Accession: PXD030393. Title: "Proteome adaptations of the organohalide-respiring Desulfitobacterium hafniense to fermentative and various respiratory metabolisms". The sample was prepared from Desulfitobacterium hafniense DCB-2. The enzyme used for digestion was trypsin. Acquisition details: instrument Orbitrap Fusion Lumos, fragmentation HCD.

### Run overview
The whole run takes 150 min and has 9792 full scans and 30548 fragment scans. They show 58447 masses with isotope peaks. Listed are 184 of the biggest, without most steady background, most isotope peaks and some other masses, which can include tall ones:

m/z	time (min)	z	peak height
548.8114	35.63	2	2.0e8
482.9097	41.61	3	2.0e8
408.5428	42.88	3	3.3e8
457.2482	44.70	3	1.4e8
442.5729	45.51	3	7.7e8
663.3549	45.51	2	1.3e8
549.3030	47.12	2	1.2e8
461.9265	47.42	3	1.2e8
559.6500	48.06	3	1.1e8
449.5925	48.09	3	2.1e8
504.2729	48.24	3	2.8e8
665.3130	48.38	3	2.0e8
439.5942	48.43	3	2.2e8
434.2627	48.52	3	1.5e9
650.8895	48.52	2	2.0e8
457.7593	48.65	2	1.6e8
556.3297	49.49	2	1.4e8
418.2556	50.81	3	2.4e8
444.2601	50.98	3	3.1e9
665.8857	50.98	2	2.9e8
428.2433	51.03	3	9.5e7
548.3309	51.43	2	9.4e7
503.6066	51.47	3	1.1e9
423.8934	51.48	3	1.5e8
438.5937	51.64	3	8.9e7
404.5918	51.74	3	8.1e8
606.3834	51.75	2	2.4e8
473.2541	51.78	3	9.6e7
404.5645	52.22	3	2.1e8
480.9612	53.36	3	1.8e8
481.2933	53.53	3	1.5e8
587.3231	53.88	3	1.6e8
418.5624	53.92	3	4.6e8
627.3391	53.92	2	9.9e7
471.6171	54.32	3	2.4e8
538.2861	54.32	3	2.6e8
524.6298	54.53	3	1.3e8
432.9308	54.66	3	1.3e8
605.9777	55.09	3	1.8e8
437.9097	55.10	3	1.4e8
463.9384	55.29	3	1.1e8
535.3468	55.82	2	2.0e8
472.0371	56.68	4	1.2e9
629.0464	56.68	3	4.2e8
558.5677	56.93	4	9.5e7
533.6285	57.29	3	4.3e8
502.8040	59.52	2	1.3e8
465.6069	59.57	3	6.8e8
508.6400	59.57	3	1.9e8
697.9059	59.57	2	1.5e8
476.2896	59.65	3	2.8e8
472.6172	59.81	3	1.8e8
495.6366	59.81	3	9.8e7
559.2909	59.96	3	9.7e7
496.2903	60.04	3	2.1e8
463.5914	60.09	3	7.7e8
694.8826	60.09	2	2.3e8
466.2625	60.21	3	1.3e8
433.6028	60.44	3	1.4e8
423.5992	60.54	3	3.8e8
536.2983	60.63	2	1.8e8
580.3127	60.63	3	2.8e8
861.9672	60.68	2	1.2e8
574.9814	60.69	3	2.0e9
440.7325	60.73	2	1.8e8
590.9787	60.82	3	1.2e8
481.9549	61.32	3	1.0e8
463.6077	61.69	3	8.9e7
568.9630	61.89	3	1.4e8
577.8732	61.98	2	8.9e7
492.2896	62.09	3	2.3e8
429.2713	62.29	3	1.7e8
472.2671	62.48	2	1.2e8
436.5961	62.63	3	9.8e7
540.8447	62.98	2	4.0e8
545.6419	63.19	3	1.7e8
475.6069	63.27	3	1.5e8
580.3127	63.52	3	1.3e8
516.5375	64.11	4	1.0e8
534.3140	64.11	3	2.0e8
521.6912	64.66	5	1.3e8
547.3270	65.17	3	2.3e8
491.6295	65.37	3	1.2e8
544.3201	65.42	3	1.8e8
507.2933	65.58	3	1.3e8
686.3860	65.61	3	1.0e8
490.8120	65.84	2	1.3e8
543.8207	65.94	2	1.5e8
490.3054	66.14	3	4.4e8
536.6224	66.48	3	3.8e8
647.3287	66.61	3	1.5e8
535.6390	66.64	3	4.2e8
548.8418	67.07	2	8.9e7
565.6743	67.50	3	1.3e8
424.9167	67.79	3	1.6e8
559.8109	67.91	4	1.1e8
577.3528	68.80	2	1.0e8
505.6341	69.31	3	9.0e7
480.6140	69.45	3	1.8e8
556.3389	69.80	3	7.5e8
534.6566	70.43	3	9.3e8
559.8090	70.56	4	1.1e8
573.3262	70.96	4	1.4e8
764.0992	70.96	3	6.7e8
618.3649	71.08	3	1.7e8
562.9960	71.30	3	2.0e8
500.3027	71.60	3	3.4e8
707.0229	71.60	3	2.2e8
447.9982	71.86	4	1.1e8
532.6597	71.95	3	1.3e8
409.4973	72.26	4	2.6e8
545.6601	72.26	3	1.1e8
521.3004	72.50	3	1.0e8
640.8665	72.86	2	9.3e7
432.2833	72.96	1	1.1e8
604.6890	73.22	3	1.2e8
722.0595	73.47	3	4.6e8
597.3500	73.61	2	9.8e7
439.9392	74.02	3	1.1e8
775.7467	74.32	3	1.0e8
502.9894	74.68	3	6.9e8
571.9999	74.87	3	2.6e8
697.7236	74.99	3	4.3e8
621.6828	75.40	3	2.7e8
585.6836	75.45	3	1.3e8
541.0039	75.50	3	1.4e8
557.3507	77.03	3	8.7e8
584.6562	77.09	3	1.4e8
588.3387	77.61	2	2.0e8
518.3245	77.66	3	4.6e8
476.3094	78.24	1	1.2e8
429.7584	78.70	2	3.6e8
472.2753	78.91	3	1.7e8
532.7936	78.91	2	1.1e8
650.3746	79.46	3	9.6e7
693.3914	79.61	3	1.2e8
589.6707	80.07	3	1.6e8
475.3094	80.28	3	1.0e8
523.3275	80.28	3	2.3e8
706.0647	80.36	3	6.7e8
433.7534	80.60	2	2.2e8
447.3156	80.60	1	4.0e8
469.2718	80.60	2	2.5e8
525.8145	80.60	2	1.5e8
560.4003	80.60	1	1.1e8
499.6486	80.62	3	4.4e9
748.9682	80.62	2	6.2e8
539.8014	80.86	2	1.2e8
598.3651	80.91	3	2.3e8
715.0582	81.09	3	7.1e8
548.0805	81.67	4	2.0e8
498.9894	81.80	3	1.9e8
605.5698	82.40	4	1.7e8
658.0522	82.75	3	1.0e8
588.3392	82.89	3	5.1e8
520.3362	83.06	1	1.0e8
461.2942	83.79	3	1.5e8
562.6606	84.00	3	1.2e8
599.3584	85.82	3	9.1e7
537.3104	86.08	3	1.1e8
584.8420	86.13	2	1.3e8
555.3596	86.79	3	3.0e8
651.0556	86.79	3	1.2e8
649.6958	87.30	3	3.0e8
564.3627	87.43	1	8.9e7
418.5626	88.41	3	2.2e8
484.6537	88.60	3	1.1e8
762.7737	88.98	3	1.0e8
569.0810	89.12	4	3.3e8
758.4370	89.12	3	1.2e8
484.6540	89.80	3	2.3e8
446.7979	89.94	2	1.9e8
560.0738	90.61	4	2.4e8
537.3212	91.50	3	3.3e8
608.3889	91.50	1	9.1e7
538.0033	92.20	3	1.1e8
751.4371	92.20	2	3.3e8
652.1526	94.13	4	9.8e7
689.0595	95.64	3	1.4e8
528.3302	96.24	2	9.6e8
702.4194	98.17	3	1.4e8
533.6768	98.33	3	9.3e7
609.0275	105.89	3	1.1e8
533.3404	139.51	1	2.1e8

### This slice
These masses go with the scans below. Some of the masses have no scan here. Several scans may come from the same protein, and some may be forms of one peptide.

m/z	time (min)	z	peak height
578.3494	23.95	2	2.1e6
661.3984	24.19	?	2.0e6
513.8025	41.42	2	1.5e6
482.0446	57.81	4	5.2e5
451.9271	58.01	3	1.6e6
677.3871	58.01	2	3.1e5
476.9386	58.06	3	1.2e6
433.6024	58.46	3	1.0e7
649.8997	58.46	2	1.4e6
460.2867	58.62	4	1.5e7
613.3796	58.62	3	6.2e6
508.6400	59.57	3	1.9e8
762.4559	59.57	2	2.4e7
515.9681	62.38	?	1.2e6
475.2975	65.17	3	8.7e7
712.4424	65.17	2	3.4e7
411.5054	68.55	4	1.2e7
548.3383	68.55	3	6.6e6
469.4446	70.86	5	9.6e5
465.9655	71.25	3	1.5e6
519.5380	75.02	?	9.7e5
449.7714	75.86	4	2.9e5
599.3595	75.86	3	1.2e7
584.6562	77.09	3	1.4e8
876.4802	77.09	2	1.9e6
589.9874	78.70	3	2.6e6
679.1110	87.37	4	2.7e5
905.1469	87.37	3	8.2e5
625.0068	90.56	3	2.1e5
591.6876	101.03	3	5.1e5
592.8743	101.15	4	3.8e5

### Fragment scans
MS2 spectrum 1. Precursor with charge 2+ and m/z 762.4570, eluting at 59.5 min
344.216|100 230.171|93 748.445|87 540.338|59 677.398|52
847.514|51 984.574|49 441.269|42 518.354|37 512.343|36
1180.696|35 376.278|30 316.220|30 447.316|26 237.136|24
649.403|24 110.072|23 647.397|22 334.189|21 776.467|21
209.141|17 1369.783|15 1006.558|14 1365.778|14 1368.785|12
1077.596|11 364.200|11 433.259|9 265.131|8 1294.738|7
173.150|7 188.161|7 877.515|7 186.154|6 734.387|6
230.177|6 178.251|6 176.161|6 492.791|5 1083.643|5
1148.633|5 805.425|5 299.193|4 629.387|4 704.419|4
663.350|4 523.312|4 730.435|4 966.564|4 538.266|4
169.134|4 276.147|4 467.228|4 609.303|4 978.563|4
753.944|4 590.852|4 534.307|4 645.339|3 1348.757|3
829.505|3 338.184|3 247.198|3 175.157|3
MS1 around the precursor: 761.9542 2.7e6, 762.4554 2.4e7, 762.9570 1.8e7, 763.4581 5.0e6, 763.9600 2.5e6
Peptide call: [+229.1629]-NPVHVTEAAK[+229.1629], probability 99%
From: Probable transaldolase (tal, B8FZ81)
Fragment ions:
110.072  H immonium
209.141  int. VH-CO
230.171  whole tag
237.136  int. VH
316.220  a1
334.189  int. PVH
338.184  int. HVT
344.216  b1
376.278  y1
433.259  int. PVHV
441.269  b2
447.316  y2
467.228  int. HVTE
492.791  y7 2+
512.343  a3
518.354  y3
523.312  b3-NH3
534.307  int. PVHVT
540.338  b3
590.852  y9 2+
629.387  y4-H2O
647.397  y4
649.403  a4
663.350  int. PVHVTE
677.398  b4
730.435  y5-H2O
748.445  y5
753.944  parent-NH3 2+
776.467  b5
829.505  y6-H2O
847.514  y6
877.515  b6
966.564  y7-H2O
978.563  a7
984.574  y7
1006.558  b7
1077.596  b8
1083.643  y8
1148.633  b9
1180.696  y9

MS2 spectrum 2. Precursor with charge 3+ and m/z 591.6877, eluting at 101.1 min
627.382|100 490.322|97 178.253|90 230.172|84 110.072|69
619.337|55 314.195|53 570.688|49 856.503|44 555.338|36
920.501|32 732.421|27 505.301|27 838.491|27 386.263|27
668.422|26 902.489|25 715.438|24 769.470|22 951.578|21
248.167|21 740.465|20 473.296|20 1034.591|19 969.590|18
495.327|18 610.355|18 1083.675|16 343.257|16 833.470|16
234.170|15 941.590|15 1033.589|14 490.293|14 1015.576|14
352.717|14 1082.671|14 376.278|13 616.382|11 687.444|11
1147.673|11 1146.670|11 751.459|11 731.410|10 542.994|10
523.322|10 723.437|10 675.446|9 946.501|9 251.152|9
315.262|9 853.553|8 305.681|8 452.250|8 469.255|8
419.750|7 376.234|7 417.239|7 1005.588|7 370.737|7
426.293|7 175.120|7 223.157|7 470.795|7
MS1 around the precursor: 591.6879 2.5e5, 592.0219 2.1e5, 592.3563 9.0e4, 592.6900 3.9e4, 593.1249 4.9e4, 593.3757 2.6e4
Peptide call: [+229.1629]-LM[+15.9949]EITSLLHK[+229.1629]N, probability 99%
From: PRC-barrel domain-containing protein (Dhaf_3061, B8G023)
Fragment ions:
110.072  H immonium
223.157  int. LH-CO
230.172  whole tag
251.152  int. LH
305.681  y3-NH3 2+
314.195  y3 2+
315.262  a1
343.257  b1
370.737  y4 2+
426.293  b2-CH4SO
470.795  y6 2+
473.296  y2-NH3
490.293  b2
490.322  y2
495.327  int. HK[+229.1629]
555.338  b3-CH4SO
610.355  y3-NH3
619.337  b3
627.382  y3
668.422  b4-CH4SO
723.437  y4-NH3
732.421  b4
740.465  y4
769.470  b5-CH4SO
833.470  b5
853.553  y5
856.503  b6-CH4SO
902.489  b6-H2O
920.501  b6
969.590  b7-CH4SO
1005.588  a7
1015.576  b7-H2O
1033.589  b7
1082.671  b8-CH4SO
1083.675  b8-CH4SO isotope
1146.670  b8
1147.673  b8 isotope
Probably co-isolated: [+229.1629]-FGAPLITNDGVTIAR (3+, m/z 592.01): y1 175.120, b3 505.301, y6 616.382, b5 715.438, y7 731.410, y9 946.501

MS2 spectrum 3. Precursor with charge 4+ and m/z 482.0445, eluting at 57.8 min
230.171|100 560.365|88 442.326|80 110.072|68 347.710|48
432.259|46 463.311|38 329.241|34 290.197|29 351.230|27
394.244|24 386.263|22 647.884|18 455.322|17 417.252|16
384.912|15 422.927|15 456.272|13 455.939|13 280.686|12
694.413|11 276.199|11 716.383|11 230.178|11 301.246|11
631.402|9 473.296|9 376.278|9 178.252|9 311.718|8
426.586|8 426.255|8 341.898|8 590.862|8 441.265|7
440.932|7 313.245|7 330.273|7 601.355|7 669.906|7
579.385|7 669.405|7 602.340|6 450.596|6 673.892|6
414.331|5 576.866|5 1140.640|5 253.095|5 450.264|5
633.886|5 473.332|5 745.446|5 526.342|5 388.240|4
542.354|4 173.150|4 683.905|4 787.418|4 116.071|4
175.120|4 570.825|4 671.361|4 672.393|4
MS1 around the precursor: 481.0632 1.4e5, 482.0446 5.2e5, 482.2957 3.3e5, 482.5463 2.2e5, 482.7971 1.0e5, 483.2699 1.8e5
Peptide call: [+229.1629]-VLHDK[+229.1629]ENAPK[+229.1629]S, probability 99%
From: nitrite reductase (cytochrome; ammonia-forming) (Dhaf_4234, B8FUH1)
Fragment ions:
110.072  H immonium
230.171  whole tag
253.095  int. HD
280.686  y3 2+
290.197  b3 2+
301.246  a1
329.241  b1
347.710  b4 2+
351.230  b5 3+
394.244  b6 3+
414.331  a2
432.259  b7 3+
442.326  b2
455.322  int. PK[+229.1629]
455.939  b8 3+
456.272  b8 3+ isotope
463.311  y2
473.296  int. DK[+229.1629]
526.342  b5 2+
542.354  y3-H2O
560.365  y3
579.385  b3
590.862  b6 2+
601.355  int. K[+229.1629]EN
602.340  int. DK[+229.1629]E
631.402  y4
647.884  b7 2+
672.393  int. K[+229.1629]ENA
673.892  y8 2+
694.413  b4
716.383  int. DK[+229.1629]EN
745.446  y5

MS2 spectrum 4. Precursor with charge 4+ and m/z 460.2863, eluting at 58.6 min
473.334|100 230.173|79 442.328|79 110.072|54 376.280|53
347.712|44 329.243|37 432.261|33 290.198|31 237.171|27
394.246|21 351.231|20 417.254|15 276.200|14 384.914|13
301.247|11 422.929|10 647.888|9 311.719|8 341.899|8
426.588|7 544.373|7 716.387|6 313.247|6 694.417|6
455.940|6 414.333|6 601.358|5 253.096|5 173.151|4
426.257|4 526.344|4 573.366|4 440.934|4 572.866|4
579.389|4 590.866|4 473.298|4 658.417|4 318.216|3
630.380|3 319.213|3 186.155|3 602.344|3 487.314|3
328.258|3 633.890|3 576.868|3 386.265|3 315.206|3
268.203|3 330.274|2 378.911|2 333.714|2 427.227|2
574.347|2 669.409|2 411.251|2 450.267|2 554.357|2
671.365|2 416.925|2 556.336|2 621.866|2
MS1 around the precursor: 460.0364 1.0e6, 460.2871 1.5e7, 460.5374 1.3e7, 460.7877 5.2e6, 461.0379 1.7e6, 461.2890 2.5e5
Compared with scan 3, the neutral mass is about 87.03 Da lighter. Shared peaks include that scan's b4 2+, b5 2+, b5 3+, b6 2+, b6 3+, b7 2+, b7 3+ and b8 3+. Shifted by that mass, divided by the ion's charge: that scan's y2 to 376.280 (y1 here), y3 to 473.334 (y2 here), y3 2+ to 237.171 (y2 2+ here), y4 to 544.373 (y3 here), y5 to 658.417 (y4 here).
Peptide call: [+229.1629]-VLHDK[+229.1629]ENAPK[+229.1629], probability 99%
From: nitrite reductase (cytochrome; ammonia-forming) (Dhaf_4234, B8FUH1)
Fragment ions:
110.072  H immonium
230.173  whole tag
237.171  y2 2+
253.096  int. HD
290.198  b3 2+
301.247  a1
329.243  b1
347.712  b4 2+
351.231  b5 3+
376.280  y1
394.246  b6 3+
414.333  a2
432.261  b7 3+
442.328  b2
455.940  b8 3+
473.298  int. DK[+229.1629]
473.334  y2
487.314  int. K[+229.1629]E
526.344  b5 2+
544.373  y3
572.866  y6 2+
573.366  y6 2+ isotope
579.389  b3
590.866  b6 2+
601.358  int. K[+229.1629]EN
602.344  int. DK[+229.1629]E
621.866  y7-NH3 2+
630.380  y7 2+
647.888  b7 2+
658.417  y4
694.417  b4
716.387  int. DK[+229.1629]EN

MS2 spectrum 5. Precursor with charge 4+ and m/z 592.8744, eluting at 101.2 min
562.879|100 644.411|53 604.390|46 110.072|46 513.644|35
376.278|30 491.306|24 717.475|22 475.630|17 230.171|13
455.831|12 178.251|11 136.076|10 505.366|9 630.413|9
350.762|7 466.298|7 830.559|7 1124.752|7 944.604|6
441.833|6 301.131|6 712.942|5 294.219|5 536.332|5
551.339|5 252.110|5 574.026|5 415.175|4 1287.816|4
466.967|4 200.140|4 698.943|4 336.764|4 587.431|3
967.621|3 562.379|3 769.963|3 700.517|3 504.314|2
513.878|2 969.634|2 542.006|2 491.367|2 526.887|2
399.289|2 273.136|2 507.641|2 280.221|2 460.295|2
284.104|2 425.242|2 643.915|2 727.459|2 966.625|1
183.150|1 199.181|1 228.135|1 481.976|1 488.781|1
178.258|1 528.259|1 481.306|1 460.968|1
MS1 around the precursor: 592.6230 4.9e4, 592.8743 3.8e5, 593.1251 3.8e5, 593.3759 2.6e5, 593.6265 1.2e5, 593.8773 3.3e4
Peptide call: [+229.1629]-K[+229.1629]LPLVDYHNLILDK[+229.1629], probability 99%
From: FAD:protein FMN transferase (Dhaf_1504, B8FP31)
Fragment ions:
110.072  H immonium
136.076  Y immonium
200.140  int. NL-CO
228.135  int. NL
230.171  whole tag
252.110  int. HN
273.136  int. YH-CO
294.219  b1 2+
301.131  int. YH
350.762  b2 2+
376.278  y1
399.289  b3 2+
415.175  int. YHN
425.242  int. PLVD
455.831  b4 2+
475.630  b8 3+
491.306  y2
505.366  b5 2+
513.644  b9 3+
528.259  int. YHNL
551.339  b10 3+
562.879  b6 2+
587.431  b1
604.390  y3
644.411  b7 2+
700.517  b2
712.942  b8 2+
717.475  y4
769.963  b9 2+
830.559  y5
944.604  y6
1124.752  b6
1287.816  b7

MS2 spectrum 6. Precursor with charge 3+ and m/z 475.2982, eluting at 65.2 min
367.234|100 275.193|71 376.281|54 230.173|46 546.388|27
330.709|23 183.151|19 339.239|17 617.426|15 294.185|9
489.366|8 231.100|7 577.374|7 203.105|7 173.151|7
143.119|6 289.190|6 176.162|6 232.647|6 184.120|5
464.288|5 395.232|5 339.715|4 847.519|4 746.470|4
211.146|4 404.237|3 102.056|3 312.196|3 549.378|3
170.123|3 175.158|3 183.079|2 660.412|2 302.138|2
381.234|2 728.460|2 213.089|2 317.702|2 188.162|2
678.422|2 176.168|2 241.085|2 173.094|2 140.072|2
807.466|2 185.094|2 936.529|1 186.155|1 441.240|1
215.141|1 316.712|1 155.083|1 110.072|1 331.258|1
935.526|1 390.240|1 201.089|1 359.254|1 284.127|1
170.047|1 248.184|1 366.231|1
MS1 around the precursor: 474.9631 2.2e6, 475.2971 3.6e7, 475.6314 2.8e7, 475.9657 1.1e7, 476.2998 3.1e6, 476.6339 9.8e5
Peptide call: [+229.1629]-HPLTEAGIK[+229.1629], probability 99%
From: Probable transaldolase (tal, B8FZ81)
Fragment ions:
102.056  E immonium
110.072  H immonium
173.094  int. EA-CO
183.079  int. EA-H2O
183.151  int. PL-CO
184.120  b1 2+
201.089  int. EA
203.105  int. TE-CO
211.146  int. PL
213.089  int. TE-H2O
215.141  int. LT
230.173  whole tag
231.100  int. TE
232.647  b2 2+
284.127  int. TEA-H2O
289.190  b3 2+
294.185  int. PLT-H2O
302.138  int. TEA
312.196  int. PLT
330.709  b4-H2O 2+
339.239  a1
339.715  b4 2+
359.254  y1-NH3
367.234  b1
376.281  y1
395.232  b5-H2O 2+
404.237  b5 2+
441.240  int. PLTE
464.288  b2
489.366  y2
546.388  y3
549.378  a3
577.374  b3
617.426  y4
660.412  b4-H2O
678.422  b4
728.460  y5-H2O
746.470  y5
807.466  b5
847.519  y6
935.526  b7

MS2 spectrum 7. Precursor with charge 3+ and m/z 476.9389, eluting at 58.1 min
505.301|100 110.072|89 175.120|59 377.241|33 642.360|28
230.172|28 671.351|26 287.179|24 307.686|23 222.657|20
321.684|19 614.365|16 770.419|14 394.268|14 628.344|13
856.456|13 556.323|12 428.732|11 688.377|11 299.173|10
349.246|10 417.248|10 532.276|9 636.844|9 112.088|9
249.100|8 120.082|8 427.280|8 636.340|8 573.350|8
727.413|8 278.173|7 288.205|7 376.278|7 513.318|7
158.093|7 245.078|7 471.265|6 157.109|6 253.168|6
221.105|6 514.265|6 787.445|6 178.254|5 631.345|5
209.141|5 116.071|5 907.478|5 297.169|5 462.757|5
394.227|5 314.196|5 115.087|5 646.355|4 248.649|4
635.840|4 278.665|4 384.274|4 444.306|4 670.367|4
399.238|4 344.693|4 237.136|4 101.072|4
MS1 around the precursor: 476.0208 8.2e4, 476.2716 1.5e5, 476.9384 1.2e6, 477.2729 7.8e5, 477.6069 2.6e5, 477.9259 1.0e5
Peptide call: [+229.1629]-FQHVDELRR, probability 99%
From: UDP-N-acetylglucosamine 1-carboxyvinyltransferase (murA, B8FT54)
Fragment ions:
101.072  Q immonium
110.072  H immonium
112.088  R-NH3 immonium
120.082  F immonium
157.109  y1-H2O
158.093  y1-NH3
175.120  y1
209.141  int. HV-CO
222.657  y3 2+
230.172  whole tag
237.136  int. HV
245.078  int. DE
278.173  y4-H2O 2+
278.665  y4-NH3 2+
287.179  y4 2+
314.196  y2-NH3
321.684  b3 2+
344.693  y5 2+
349.246  a1
377.241  b1
394.227  y6 2+
399.238  int. ELR
427.280  y3-NH3
428.732  b5 2+
444.306  y3
462.757  y7 2+
471.265  parent-NH3 3+
505.301  b2
514.265  int. DELR
556.323  y4-NH3
573.350  y4
614.365  a3
642.360  b3
670.367  y5-H2O
671.351  y5-NH3
688.377  y5
770.419  y6-NH3
787.445  y6
856.456  b5
907.478  y7-NH3

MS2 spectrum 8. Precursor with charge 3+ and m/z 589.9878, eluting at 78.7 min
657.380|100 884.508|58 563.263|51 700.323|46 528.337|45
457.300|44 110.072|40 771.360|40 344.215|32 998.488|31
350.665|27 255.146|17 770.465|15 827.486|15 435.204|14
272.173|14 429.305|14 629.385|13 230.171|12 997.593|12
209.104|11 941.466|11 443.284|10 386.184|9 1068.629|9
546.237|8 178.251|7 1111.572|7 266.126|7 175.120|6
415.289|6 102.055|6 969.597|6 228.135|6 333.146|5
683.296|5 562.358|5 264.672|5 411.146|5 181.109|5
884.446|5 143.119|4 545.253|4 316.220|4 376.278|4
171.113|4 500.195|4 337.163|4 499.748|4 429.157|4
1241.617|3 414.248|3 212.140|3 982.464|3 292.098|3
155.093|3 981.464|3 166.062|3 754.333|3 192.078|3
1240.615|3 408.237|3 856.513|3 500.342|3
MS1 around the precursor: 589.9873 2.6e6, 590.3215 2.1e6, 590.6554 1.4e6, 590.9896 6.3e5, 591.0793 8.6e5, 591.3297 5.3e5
Peptide call: [+229.1629]-NIAELGGLAHQM[+31.9898]PR, probability 90%
From: Proton-translocating NADH-quinone oxidoreductase, chain M (Dhaf_3742, B8FRJ8)
Fragment ions:
102.055  E immonium
110.072  H immonium
143.119  int. LG-CO
171.113  int. LG
175.120  y1
181.109  int. AH-CO
209.104  int. AH
228.135  int. LGG
230.171  whole tag
255.146  y2-NH3
266.126  int. HQ
272.173  y2
292.098  int. QM[+31.9898]
316.220  a1
337.163  int. AHQ
344.215  b1
350.665  y5 2+
386.184  y6 2+
429.157  int. HQM[+31.9898]
429.305  a2
435.204  y3
457.300  b2
499.748  y9 2+
500.195  int. AHQM[+31.9898]
500.342  a3
528.337  b3
545.253  y4-H2O
546.237  y4-NH3
563.263  y4
629.385  a4
657.380  b4
683.296  y5-NH3
700.323  y5
754.333  y6-NH3
770.465  b5
771.360  y6
827.486  b6
856.513  a7
884.446  y7
884.508  b7
941.466  y8
969.597  a8
981.464  y9-NH3
982.464  y9-NH3 isotope
997.593  b8
998.488  y9
1068.629  b9
1111.572  y10
1240.615  y11
1241.617  y11 isotope

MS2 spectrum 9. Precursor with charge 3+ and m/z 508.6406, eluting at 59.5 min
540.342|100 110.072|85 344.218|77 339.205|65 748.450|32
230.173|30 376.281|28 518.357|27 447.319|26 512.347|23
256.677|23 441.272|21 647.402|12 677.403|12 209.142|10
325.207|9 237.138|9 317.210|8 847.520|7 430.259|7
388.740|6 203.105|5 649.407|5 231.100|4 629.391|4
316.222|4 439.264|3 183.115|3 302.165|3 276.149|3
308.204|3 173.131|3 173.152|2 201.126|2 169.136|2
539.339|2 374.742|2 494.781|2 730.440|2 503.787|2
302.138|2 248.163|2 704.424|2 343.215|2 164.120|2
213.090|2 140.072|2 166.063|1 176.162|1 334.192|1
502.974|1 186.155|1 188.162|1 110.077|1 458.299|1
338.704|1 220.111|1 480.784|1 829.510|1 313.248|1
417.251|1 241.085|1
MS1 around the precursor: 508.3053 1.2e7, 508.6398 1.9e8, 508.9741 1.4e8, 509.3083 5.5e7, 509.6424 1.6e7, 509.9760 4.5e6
The same neutral mass as scan 1, in a different charge state and at about the same time. Shared peaks include that scan's b3, b4, y1, y2, y3, y4, y5 and y6.
Peptide call: [+229.1629]-NPVHVTEAAK[+229.1629], probability 99%
From: Probable transaldolase (tal, B8FZ81)
Fragment ions:
110.072  H immonium
173.131  int. VT-CO
183.115  int. VT-H2O
201.126  int. VT
203.105  int. TE-CO
209.142  int. VH-CO
213.090  int. TE-H2O
230.173  whole tag
231.100  int. TE
237.138  int. VH
302.138  int. TEA
316.222  a1
334.192  int. PVH
339.205  b4 2+
344.218  b1
376.281  y1
388.740  b5 2+
430.259  b6-H2O 2+
439.264  b6 2+
441.272  b2
447.319  y2
494.781  b7-H2O 2+
503.787  b7 2+
512.347  a3
518.357  y3
540.342  b3
629.391  y4-H2O
647.402  y4
649.407  a4
677.403  b4
730.440  y5-H2O
748.450  y5
829.510  y6-H2O
847.520  y6

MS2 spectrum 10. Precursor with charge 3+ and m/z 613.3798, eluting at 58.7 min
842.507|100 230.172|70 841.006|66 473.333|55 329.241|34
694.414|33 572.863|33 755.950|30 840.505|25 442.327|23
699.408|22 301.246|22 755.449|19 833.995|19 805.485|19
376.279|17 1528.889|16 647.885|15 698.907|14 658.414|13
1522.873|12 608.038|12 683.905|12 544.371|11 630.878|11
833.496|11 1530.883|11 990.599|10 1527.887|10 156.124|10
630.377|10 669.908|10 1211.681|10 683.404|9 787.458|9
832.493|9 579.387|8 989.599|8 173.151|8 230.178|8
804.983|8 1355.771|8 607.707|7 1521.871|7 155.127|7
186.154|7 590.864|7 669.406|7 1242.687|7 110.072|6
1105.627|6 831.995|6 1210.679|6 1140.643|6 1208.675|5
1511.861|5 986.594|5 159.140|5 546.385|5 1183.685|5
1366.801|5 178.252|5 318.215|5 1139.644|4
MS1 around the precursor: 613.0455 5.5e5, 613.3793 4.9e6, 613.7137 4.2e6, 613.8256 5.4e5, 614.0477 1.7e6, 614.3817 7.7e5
The same neutral mass as scan 4, at another charge and at about the same time. Shared peaks include that scan's b6 2+, b7 2+, y1, y2, y3, y4, y6 2+ and y7 2+.
Peptide call: [+229.1629]-VLHDK[+229.1629]ENAPK[+229.1629], probability 99%
From: nitrite reductase (cytochrome; ammonia-forming) (Dhaf_4234, B8FUH1)
Fragment ions:
110.072  H immonium
230.172  whole tag
301.246  a1
329.241  b1
376.279  y1
442.327  b2
473.333  y2
544.371  y3
572.863  y6 2+
579.387  b3
590.864  b6 2+
607.707  parent-NH3 3+
608.038  parent-NH3 3+ isotope
630.377  y7 2+
630.878  y7 2+ isotope
647.885  b7 2+
658.414  y4
683.404  b8 2+
683.905  b8 2+ isotope
694.414  b4
698.907  y8 2+
699.408  y8 2+ isotope
755.449  y9 2+
755.950  y9 2+ isotope
787.458  y5

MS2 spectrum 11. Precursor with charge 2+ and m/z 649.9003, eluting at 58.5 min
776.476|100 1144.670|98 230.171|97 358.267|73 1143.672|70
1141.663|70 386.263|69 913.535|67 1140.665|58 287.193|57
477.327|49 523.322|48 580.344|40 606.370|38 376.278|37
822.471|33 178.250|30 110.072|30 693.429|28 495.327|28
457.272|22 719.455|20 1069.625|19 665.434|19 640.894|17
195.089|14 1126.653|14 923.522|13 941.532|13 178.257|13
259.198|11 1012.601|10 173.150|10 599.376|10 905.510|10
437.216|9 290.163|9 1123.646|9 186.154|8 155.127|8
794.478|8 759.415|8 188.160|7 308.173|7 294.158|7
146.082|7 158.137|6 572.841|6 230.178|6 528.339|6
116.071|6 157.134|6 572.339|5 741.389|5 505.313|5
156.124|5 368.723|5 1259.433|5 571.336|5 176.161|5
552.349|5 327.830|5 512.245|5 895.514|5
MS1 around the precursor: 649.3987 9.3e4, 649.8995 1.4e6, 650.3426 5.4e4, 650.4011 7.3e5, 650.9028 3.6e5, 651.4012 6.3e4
Peptide call: [+229.1629]-GVHGLETK[+229.1629], probability 99%
From: Probable transaldolase (tal, B8FZ81)
Fragment ions:
110.072  H immonium
195.089  int. HG
230.171  whole tag
259.198  a1
287.193  b1
294.158  int. VHG
308.173  int. HGL
358.267  a2
376.278  y1
386.263  b2
437.216  int. HGLE
457.272  y6 2+
477.327  y2
495.327  a3
505.313  b3-H2O
523.322  b3
552.349  a4
580.344  b4
606.370  y3
640.894  parent-H2O 2+
665.434  a5
693.429  b5
719.455  y4
776.476  y5
794.478  a6
822.471  b6
905.510  b7-H2O
913.535  y6
923.522  b7
1012.601  y7

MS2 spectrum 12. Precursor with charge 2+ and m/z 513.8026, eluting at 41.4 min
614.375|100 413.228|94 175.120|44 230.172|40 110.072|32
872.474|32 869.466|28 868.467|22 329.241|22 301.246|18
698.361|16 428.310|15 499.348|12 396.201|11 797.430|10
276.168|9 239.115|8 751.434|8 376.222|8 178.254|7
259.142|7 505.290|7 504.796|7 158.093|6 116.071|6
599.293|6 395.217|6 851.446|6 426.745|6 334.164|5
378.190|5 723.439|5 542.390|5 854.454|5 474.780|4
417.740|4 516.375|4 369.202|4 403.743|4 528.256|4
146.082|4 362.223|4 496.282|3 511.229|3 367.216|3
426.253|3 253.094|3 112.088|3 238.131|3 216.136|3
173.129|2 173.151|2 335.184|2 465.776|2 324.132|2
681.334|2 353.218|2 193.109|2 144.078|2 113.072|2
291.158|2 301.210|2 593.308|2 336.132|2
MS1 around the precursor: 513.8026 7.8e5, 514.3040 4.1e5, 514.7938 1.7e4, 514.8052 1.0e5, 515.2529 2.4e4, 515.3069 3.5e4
Peptide call: [+229.1629]-VVADHTR, probability 99%
From: Alanine--tRNA ligase (alaS, Q24UT2)
Fragment ions:
110.072  H immonium
112.088  R-NH3 immonium
158.093  y1-NH3
175.120  y1
230.172  whole tag
239.115  int. HT
253.094  int. DH
259.142  y2-NH3
276.168  y2
301.246  a1
324.132  int. ADH
329.241  b1
367.216  b5-H2O 2+
376.222  b5 2+
395.217  y3-H2O
396.201  y3-NH3
413.228  y3
417.740  b6-H2O 2+
426.745  b6 2+
428.310  b2
499.348  b3
504.796  parent-H2O 2+
505.290  parent-NH3 2+
511.229  y4-NH3
528.256  y4
599.293  y5
614.375  b4
681.334  y6-NH3
698.361  y6
723.439  a5
751.434  b5

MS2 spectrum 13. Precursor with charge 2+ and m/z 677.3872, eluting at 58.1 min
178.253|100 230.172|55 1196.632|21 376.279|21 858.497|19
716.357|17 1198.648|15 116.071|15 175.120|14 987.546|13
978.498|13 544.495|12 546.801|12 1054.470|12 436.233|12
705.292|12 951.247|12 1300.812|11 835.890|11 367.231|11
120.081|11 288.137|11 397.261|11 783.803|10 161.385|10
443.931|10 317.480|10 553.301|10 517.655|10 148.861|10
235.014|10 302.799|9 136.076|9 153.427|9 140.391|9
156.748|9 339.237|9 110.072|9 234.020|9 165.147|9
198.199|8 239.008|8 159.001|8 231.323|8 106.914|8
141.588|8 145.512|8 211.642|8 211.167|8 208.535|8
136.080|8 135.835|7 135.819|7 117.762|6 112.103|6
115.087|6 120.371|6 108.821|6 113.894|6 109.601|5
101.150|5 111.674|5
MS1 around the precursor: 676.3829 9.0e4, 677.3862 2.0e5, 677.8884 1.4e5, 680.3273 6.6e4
Peptide call: [+229.1629]-HEGYYVK[+229.1629], probability 95%
From: DNA alkylation repair protein (Dhaf_2175, B8FSJ8)
Fragment ions:
110.072  H immonium
136.076  Y immonium
230.172  whole tag
339.237  a1
367.231  b1
376.279  y1
553.301  b3
716.357  b4
858.497  y5
978.498  b6
987.546  y6

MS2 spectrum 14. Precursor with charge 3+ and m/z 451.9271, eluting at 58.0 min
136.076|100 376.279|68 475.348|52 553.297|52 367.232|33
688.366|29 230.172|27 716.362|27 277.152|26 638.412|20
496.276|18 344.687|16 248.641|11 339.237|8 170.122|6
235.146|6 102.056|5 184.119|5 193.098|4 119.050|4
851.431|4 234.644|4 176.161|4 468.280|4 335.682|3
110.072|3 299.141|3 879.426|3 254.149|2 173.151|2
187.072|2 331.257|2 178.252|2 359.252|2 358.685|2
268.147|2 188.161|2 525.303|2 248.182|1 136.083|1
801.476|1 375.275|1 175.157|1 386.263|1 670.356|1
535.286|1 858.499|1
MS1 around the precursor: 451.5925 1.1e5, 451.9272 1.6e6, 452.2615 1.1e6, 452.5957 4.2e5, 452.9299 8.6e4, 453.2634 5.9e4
Same neutral mass as scan 13, in a different charge state and at about the same time. The peaks in common include that scan's b1, b3, b4, y1 and y5.
Peptide call: [+229.1629]-HEGYYVK[+229.1629], probability 99%
From: DNA alkylation repair protein (Dhaf_2175, B8FSJ8)
Fragment ions:
102.056  E immonium
110.072  H immonium
136.076  Y immonium
184.119  b1 2+
187.072  int. EG
230.172  whole tag
248.641  b2 2+
268.147  b3-H2O 2+
277.152  b3 2+
339.237  a1
358.685  b4 2+
359.252  y1-NH3
367.232  b1
376.279  y1
468.280  a2
475.348  y2
496.276  b2
525.303  a3
535.286  b3-H2O
553.297  b3
638.412  y3
688.366  a4
716.362  b4
801.476  y4
851.431  a5
858.499  y5
879.426  b5

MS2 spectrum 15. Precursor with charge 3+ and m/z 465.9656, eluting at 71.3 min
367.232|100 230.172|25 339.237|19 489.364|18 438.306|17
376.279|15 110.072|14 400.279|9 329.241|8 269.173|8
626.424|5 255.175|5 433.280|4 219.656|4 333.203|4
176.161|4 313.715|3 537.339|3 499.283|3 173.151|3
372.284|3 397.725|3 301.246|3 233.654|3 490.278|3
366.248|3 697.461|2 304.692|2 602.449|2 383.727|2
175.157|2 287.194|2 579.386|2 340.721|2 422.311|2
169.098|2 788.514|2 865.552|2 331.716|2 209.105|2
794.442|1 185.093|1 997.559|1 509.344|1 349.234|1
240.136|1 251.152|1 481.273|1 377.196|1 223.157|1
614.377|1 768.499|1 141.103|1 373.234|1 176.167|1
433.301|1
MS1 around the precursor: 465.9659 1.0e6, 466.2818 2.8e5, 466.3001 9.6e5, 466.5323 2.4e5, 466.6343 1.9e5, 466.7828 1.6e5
Peptide call: [+229.1629]-GLHAGQ[+0.9840]IIK[+229.1629], probability 99%
From: Alanine--tRNA ligase (alaS, Q24UT2)
Fragment ions:
110.072  H immonium
230.172  whole tag
269.173  b3 2+
287.194  b1
304.692  b4 2+
333.203  b5 2+
366.248  y4 2+
372.284  a2
376.279  y1
397.725  b6 2+
400.279  b2
489.364  y2
509.344  a3
537.339  b3
602.449  y3
788.514  y5
794.442  b6

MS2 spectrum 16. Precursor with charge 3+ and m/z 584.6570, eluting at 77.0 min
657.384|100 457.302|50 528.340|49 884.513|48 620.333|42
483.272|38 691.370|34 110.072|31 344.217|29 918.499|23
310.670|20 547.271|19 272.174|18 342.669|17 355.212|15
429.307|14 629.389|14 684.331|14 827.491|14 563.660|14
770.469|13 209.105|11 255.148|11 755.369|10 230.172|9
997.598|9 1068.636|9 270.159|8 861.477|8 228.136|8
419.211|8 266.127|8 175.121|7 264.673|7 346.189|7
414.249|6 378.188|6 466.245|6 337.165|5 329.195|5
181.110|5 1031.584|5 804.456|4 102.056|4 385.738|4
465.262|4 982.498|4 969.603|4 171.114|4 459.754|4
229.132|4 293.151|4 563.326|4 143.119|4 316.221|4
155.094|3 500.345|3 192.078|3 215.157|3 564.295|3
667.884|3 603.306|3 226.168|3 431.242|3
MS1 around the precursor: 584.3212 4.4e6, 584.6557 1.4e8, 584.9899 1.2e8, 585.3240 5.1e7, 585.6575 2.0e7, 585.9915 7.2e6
Relative to scan 8, the neutral mass is about 15.99 Da lighter. The peaks in common include that scan's b4, b5, b6, b7, b8, b9, y1 and y2. Moved by the same mass, divided by the ion's charge: scan 8's y3 to 419.211, y4 to 547.271, y5 to 684.331, y5 2+ to 342.669, y6 to 755.369.
Peptide call: [+229.1629]-NIAELGGLAHQM[+15.9949]PR, probability 99%
From: Proton-translocating NADH-quinone oxidoreductase, chain M (Dhaf_3742, B8FRJ8)
Fragment ions:
102.056  E immonium
110.072  H immonium
143.119  int. LG-CO
171.114  int. LG
175.121  y1
181.110  int. AH-CO
209.105  int. AH
228.136  int. LGG
230.172  whole tag
255.148  y2-NH3
266.127  int. HQ
272.174  y2
310.670  y5-CH4SO 2+
316.221  a1
337.165  int. AHQ
342.669  y5 2+
344.217  b1
346.189  y6-CH4SO 2+
355.212  y3-CH4SO
378.188  y6 2+
419.211  y3
429.307  a2
457.302  b2
483.272  y4-CH4SO
500.345  a3
528.340  b3
547.271  y4
563.326  parent-CH4SO 3+
620.333  y5-CH4SO
629.389  a4
657.384  b4
684.331  y5
691.370  y6-CH4SO
755.369  y6
770.469  b5
804.456  y7-CH4SO
827.491  b6
861.477  y8-CH4SO
884.513  b7
918.499  y9-CH4SO
969.603  a8
982.498  y9
997.598  b8
1031.584  y10-CH4SO
1068.636  b9

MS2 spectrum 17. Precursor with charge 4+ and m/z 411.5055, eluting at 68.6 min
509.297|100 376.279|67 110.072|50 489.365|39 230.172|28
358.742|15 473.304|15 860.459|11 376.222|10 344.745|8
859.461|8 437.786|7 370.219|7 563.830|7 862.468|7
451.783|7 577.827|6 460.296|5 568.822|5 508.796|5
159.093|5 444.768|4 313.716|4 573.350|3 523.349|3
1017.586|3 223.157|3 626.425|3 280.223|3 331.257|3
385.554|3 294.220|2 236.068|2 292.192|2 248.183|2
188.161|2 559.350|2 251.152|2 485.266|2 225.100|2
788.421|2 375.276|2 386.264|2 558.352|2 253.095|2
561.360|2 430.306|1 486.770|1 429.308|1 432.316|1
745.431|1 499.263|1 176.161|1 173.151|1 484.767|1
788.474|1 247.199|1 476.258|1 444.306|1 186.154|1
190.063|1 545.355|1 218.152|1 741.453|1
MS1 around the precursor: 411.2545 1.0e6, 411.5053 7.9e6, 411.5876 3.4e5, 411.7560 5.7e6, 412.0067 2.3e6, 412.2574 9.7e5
Peptide call: [+229.1629]-K[+229.1629]EWDHLK[+229.1629], probability 99%
From: Proton-translocating NADH-quinone oxidoreductase, chain M (Dhaf_3742, B8FRJ8)
Fragment ions:
110.072  H immonium
159.093  W immonium
223.157  int. HL-CO
225.100  int. DH-CO
230.172  whole tag
251.152  int. HL
253.095  int. DH
294.220  b1 2+
313.716  y3 2+
358.742  b2 2+
376.279  y1
385.554  b5 3+
451.783  b3 2+
489.365  y2
509.297  b4 2+
568.822  b5-H2O 2+
577.827  b5 2+
626.425  y3
741.453  y4
1017.586  b4

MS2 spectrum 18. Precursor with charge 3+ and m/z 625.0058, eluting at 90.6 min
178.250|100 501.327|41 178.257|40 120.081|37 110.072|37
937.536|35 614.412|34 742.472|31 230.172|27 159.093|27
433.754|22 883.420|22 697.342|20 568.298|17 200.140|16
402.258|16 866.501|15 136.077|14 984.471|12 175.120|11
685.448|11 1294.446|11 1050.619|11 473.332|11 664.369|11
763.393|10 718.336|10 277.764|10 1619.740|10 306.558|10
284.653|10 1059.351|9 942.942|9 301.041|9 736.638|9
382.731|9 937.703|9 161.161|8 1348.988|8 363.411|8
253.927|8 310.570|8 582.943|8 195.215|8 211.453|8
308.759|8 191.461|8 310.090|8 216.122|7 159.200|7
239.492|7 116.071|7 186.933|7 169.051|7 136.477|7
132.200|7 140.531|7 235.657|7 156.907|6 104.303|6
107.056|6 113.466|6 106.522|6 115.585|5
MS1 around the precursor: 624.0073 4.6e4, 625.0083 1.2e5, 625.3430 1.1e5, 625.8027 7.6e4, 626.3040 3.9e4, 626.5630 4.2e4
Peptide call: [+229.1629]-ATVLAGFTWEHNAAR, probability 99%
From: Glycosyl transferase group 1 (Dhaf_4495, B8FWJ8)
Fragment ions:
110.072  H immonium
120.081  F immonium
159.093  W immonium
175.120  y1
216.122  y4 2+
230.172  whole tag
284.653  y5 2+
402.258  b2
473.332  a3
501.327  b3
568.298  y5
614.412  b4
685.448  b5
697.342  y6
742.472  b6
883.420  y7
984.471  y8

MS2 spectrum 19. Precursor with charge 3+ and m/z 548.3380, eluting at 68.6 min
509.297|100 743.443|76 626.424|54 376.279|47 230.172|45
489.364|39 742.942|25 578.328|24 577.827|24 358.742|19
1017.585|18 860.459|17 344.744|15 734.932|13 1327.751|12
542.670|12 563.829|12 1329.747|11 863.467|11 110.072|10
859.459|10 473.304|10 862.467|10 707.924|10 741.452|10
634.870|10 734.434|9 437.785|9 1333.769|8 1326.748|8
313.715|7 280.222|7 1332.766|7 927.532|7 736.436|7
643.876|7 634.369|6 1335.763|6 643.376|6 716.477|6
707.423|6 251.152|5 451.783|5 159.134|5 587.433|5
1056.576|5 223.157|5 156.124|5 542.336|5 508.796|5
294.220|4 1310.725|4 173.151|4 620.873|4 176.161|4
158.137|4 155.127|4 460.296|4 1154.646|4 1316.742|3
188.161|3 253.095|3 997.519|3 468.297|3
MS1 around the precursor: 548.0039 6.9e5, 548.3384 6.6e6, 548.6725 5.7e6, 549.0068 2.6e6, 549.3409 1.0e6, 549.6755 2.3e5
Same neutral mass as scan 17, at another charge and at about the same time. Recurring here: scan 17's b4, b4 2+, b5 2+, y1, y2, y3, y3 2+ and y4.
Peptide call: [+229.1629]-K[+229.1629]EWDHLK[+229.1629], probability 99%
From: Proton-translocating NADH-quinone oxidoreductase, chain M (Dhaf_3742, B8FRJ8)
Fragment ions:
110.072  H immonium
223.157  int. HL-CO
230.172  whole tag
251.152  int. HL
253.095  int. DH
294.220  b1 2+
313.715  y3 2+
358.742  b2 2+
376.279  y1
451.783  b3 2+
489.364  y2
509.297  b4 2+
542.336  parent-H2O 3+
577.827  b5 2+
578.328  b5 2+ isotope
587.433  b1
626.424  y3
634.369  b6 2+
634.870  b6 2+ isotope
716.477  b2
741.452  y4
927.532  y5
1017.585  b4
1056.576  y6
1154.646  b5

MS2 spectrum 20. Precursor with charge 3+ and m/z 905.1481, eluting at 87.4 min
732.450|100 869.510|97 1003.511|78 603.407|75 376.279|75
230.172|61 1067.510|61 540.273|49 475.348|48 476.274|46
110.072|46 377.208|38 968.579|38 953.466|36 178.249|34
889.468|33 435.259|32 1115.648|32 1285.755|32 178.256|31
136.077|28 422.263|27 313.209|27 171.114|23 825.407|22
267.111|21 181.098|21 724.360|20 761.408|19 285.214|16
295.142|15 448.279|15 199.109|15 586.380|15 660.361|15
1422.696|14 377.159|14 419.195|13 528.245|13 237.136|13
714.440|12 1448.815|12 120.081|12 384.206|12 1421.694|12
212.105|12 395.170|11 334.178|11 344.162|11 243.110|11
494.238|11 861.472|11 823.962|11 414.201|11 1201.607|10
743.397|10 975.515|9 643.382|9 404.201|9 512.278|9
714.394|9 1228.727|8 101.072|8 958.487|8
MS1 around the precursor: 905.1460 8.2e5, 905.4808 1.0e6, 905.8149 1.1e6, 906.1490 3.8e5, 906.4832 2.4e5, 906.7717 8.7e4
Peptide call: [+229.1629]-M[+15.9949]YPSTQNPTYGIFVHEQVK[+229.1629], probability 99%
From: Glycosyl transferase group 1 (Dhaf_4495, B8FWJ8)
Fragment ions:
101.072  Q immonium
110.072  H immonium
120.081  F immonium
136.077  Y immonium
171.114  int. GI
181.098  int. PT-H2O
199.109  int. PT
212.105  int. NP
230.172  whole tag
237.136  int. VH
243.110  int. QN
267.111  int. HE
334.178  int. YGI
376.279  y1
377.159  int. HEQ-H2O
377.208  b1
384.206  int. FVH
395.170  int. HEQ
414.201  int. PSTQ
419.195  int. PTYG
435.259  y5 2+
475.348  y2
476.274  b2-CH4SO
494.238  int. VHEQ
512.278  a2
528.245  int. PSTQN
540.273  b2
586.380  y3-NH3
603.407  y3
643.382  y9 2+
660.361  b4-CH4SO
714.440  y4-H2O
724.360  b4
732.450  y4
761.408  b5-CH4SO
823.962  y12 2+
825.407  b5
869.510  y5
889.468  b6-CH4SO
953.466  b6
968.579  y6
1003.511  b7-CH4SO
1067.510  b7
1115.648  y7
1201.607  b9-CH4SO
1228.727  y8
1285.755  y9
1421.694  b11-CH4SO
1422.696  b11-CH4SO isotope
1448.815  y10

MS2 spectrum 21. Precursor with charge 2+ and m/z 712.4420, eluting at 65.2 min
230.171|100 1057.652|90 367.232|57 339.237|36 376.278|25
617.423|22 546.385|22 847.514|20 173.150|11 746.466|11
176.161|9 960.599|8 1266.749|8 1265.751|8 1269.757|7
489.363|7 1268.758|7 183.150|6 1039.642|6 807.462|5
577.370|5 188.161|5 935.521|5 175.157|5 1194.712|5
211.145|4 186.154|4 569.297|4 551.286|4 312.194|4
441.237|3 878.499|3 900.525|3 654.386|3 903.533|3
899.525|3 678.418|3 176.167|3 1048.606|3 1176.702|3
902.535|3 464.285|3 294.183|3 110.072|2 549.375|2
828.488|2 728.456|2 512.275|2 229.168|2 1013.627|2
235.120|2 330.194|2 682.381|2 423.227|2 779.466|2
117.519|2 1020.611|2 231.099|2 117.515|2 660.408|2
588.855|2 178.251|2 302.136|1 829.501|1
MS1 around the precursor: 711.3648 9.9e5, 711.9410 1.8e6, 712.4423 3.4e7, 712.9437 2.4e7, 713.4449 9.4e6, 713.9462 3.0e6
Same neutral mass as scan 6, at another charge and at about the same time. The peaks in common include scan 6's b5, b7, y1, y2, y3, y4, y5 and y6.
Peptide call: [+229.1629]-HPLTEAGIK[+229.1629], probability 99%
From: Probable transaldolase (tal, B8FZ81)
Fragment ions:
110.072  H immonium
183.150  int. PL-CO
211.145  int. PL
230.171  whole tag
231.099  int. TE
294.183  int. PLT-H2O
302.136  int. TEA
312.194  int. PLT
339.237  a1
367.232  b1
376.278  y1
441.237  int. PLTE
464.285  b2
489.363  y2
512.275  int. PLTEA
546.385  y3
549.375  a3
569.297  int. PLTEAG
577.370  b3
617.423  y4
660.408  b4-H2O
678.418  b4
728.456  y5-H2O
746.466  y5
779.466  a5
807.462  b5
829.501  y6-H2O
847.514  y6
878.499  b6
935.521  b7
960.599  y7
1020.611  a8
1039.642  y8-H2O
1048.606  b8
1057.652  y8

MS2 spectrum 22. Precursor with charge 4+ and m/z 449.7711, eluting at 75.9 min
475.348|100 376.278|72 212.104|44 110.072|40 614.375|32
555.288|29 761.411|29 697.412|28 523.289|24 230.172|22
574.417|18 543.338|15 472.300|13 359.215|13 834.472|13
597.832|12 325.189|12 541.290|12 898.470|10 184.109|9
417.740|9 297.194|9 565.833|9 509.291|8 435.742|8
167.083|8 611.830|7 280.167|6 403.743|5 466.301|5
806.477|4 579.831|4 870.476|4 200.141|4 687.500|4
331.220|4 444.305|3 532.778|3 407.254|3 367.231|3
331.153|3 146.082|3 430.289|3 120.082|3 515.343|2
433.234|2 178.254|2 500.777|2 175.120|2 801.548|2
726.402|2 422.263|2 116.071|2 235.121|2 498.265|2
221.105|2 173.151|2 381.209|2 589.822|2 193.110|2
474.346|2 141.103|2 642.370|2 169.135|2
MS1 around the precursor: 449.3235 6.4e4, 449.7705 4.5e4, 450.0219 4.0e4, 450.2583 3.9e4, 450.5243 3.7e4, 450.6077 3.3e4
Peptide call: [+229.1629]-ELAAM[+15.9949]HPNIVVK[+229.1629], probability 99%
From: Probable transaldolase (tal, B8FZ81)
Fragment ions:
110.072  H immonium
184.109  int. PN-CO
212.104  int. PN
230.172  whole tag
235.121  int. HP
325.189  int. PNI
331.220  a1
359.215  b1
376.278  y1
444.305  a2
472.300  b2
475.348  y2
498.265  b7 2+
515.343  a3
543.338  b3
555.288  b8 2+
574.417  y3
611.830  b9 2+
614.375  b4
687.500  y4
697.412  b5-CH4SO
761.411  b5
801.548  y5
834.472  b6-CH4SO
870.476  a6
898.470  b6

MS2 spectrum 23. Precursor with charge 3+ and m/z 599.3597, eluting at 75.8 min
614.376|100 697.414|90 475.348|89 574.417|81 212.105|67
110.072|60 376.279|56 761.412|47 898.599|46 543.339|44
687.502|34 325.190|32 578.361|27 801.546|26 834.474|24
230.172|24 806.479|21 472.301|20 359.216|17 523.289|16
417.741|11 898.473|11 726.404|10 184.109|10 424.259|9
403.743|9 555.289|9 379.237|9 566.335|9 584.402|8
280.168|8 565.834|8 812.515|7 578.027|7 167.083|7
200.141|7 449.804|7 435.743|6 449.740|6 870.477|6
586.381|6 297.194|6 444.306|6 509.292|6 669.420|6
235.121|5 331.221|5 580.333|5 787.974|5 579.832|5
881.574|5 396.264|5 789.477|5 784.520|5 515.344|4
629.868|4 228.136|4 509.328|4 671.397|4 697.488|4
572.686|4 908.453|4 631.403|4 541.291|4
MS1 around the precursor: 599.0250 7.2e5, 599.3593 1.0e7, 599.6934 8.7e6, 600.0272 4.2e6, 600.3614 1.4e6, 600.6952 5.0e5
The same neutral mass as scan 22, at another charge and at about the same time. Recurring here: scan 22's b5, b6, b8 2+, y1, y2, y3, y4 and y5.
Peptide call: [+229.1629]-ELAAM[+15.9949]HPNIVVK[+229.1629], probability 99%
From: Probable transaldolase (tal, B8FZ81)
Fragment ions:
110.072  H immonium
184.109  int. PN-CO
200.141  int. NI-CO
212.105  int. PN
228.136  int. NI
230.172  whole tag
235.121  int. HP
325.190  int. PNI
331.221  a1
359.216  b1
376.279  y1
424.259  int. PNIV
444.306  a2
449.740  b6 2+
449.804  y6 2+
472.301  b2
475.348  y2
515.344  a3
543.339  b3
555.289  b8 2+
574.417  y3
578.027  parent-CH4SO 3+
586.381  a4
614.376  b4
687.502  y4
697.414  b5-CH4SO
761.412  b5
784.520  y5-NH3
801.546  y5
834.474  b6-CH4SO
870.477  a6
881.574  y6-NH3
898.473  b6
898.599  y6

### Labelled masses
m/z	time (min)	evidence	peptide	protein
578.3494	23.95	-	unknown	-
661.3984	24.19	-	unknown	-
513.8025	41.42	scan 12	[+229.1629]-VVADHTR	alaS
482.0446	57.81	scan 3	[+229.1629]-VLHDK[+229.1629]ENAPK[+229.1629]S	nitrite reductase (cytochrome; ammonia-forming) (B8FUH1)
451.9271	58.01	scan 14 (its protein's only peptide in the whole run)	[+229.1629]-HEGYYVK[+229.1629]	DNA alkylation repair protein (B8FSJ8) (rests on one peptide)
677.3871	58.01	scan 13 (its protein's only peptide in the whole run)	[+229.1629]-HEGYYVK[+229.1629]	DNA alkylation repair protein (B8FSJ8) (rests on one peptide)
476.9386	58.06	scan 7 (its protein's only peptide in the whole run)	[+229.1629]-FQHVDELRR	murA (rests on one peptide)
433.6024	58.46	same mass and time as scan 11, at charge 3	[+229.1629]-GVHGLETK[+229.1629]	tal
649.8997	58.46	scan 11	[+229.1629]-GVHGLETK[+229.1629]	tal
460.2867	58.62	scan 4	[+229.1629]-VLHDK[+229.1629]ENAPK[+229.1629]	nitrite reductase (cytochrome; ammonia-forming) (B8FUH1)
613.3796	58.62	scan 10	[+229.1629]-VLHDK[+229.1629]ENAPK[+229.1629]	nitrite reductase (cytochrome; ammonia-forming) (B8FUH1)
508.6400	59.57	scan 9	[+229.1629]-NPVHVTEAAK[+229.1629]	tal
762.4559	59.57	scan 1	[+229.1629]-NPVHVTEAAK[+229.1629]	tal
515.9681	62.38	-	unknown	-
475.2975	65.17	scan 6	[+229.1629]-HPLTEAGIK[+229.1629]	tal
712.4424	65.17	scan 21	[+229.1629]-HPLTEAGIK[+229.1629]	tal
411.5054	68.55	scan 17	[+229.1629]-K[+229.1629]EWDHLK[+229.1629]	Proton-translocating NADH-quinone oxidoreductase, chain M (B8FRJ8)
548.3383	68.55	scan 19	[+229.1629]-K[+229.1629]EWDHLK[+229.1629]	Proton-translocating NADH-quinone oxidoreductase, chain M (B8FRJ8)
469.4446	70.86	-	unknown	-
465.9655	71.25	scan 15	[+229.1629]-GLHAGQ[+0.9840]IIK[+229.1629]	alaS
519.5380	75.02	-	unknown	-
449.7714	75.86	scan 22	[+229.1629]-ELAAM[+15.9949]HPNIVVK[+229.1629]	tal
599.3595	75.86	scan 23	[+229.1629]-ELAAM[+15.9949]HPNIVVK[+229.1629]	tal
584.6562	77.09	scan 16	[+229.1629]-NIAELGGLAHQM[+15.9949]PR	Proton-translocating NADH-quinone oxidoreductase, chain M (B8FRJ8)
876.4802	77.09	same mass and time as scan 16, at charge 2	[+229.1629]-NIAELGGLAHQM[+15.9949]PR	Proton-translocating NADH-quinone oxidoreductase, chain M (B8FRJ8)
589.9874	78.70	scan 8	[+229.1629]-NIAELGGLAHQM[+31.9898]PR	Proton-translocating NADH-quinone oxidoreductase, chain M (B8FRJ8)
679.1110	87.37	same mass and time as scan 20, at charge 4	[+229.1629]-M[+15.9949]YPSTQNPTYGIFVHEQVK[+229.1629]	Glycosyl transferase group 1 (B8FWJ8)
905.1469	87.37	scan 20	[+229.1629]-M[+15.9949]YPSTQNPTYGIFVHEQVK[+229.1629]	Glycosyl transferase group 1 (B8FWJ8)
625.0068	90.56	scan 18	[+229.1629]-ATVLAGFTWEHNAAR	Glycosyl transferase group 1 (B8FWJ8)
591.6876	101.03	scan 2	[+229.1629]-LM[+15.9949]EITSLLHK[+229.1629]N	PRC-barrel domain-containing protein (B8G023)
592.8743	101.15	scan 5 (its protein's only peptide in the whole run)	[+229.1629]-K[+229.1629]LPLVDYHNLILDK[+229.1629]	FAD:protein FMN transferase (B8FP31) (rests on one peptide)

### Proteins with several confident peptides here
- Scans 1, 6, 9, 11, 21, 22 and 23: 4 peptides of Probable transaldolase (tal, B8FZ81). These scans cover residues 72-83, 152-159, 167-176 and 195-203 of its 213 residues.
- Scans 3, 4 and 10: 2 peptides of nitrite reductase (cytochrome; ammonia-forming) (Dhaf_4234, B8FUH1). These scans cover residues 424-434 of its 434 residues.
- Scans 8, 16, 17 and 19: 2 peptides of Proton-translocating NADH-quinone oxidoreductase, chain M (Dhaf_3742, B8FRJ8). These scans cover residues 377-390 and 457-463 of its 519 residues.
- Scans 12 and 15: 2 peptides of Alanine--tRNA ligase (alaS, Q24UT2). These scans cover residues 272-278 and 824-832 of its 875 residues.
- Scans 18 and 20: 2 peptides of Glycosyl transferase group 1 (Dhaf_4495, B8FWJ8). These scans cover residues 9-27 and 370-384 of its 394 residues.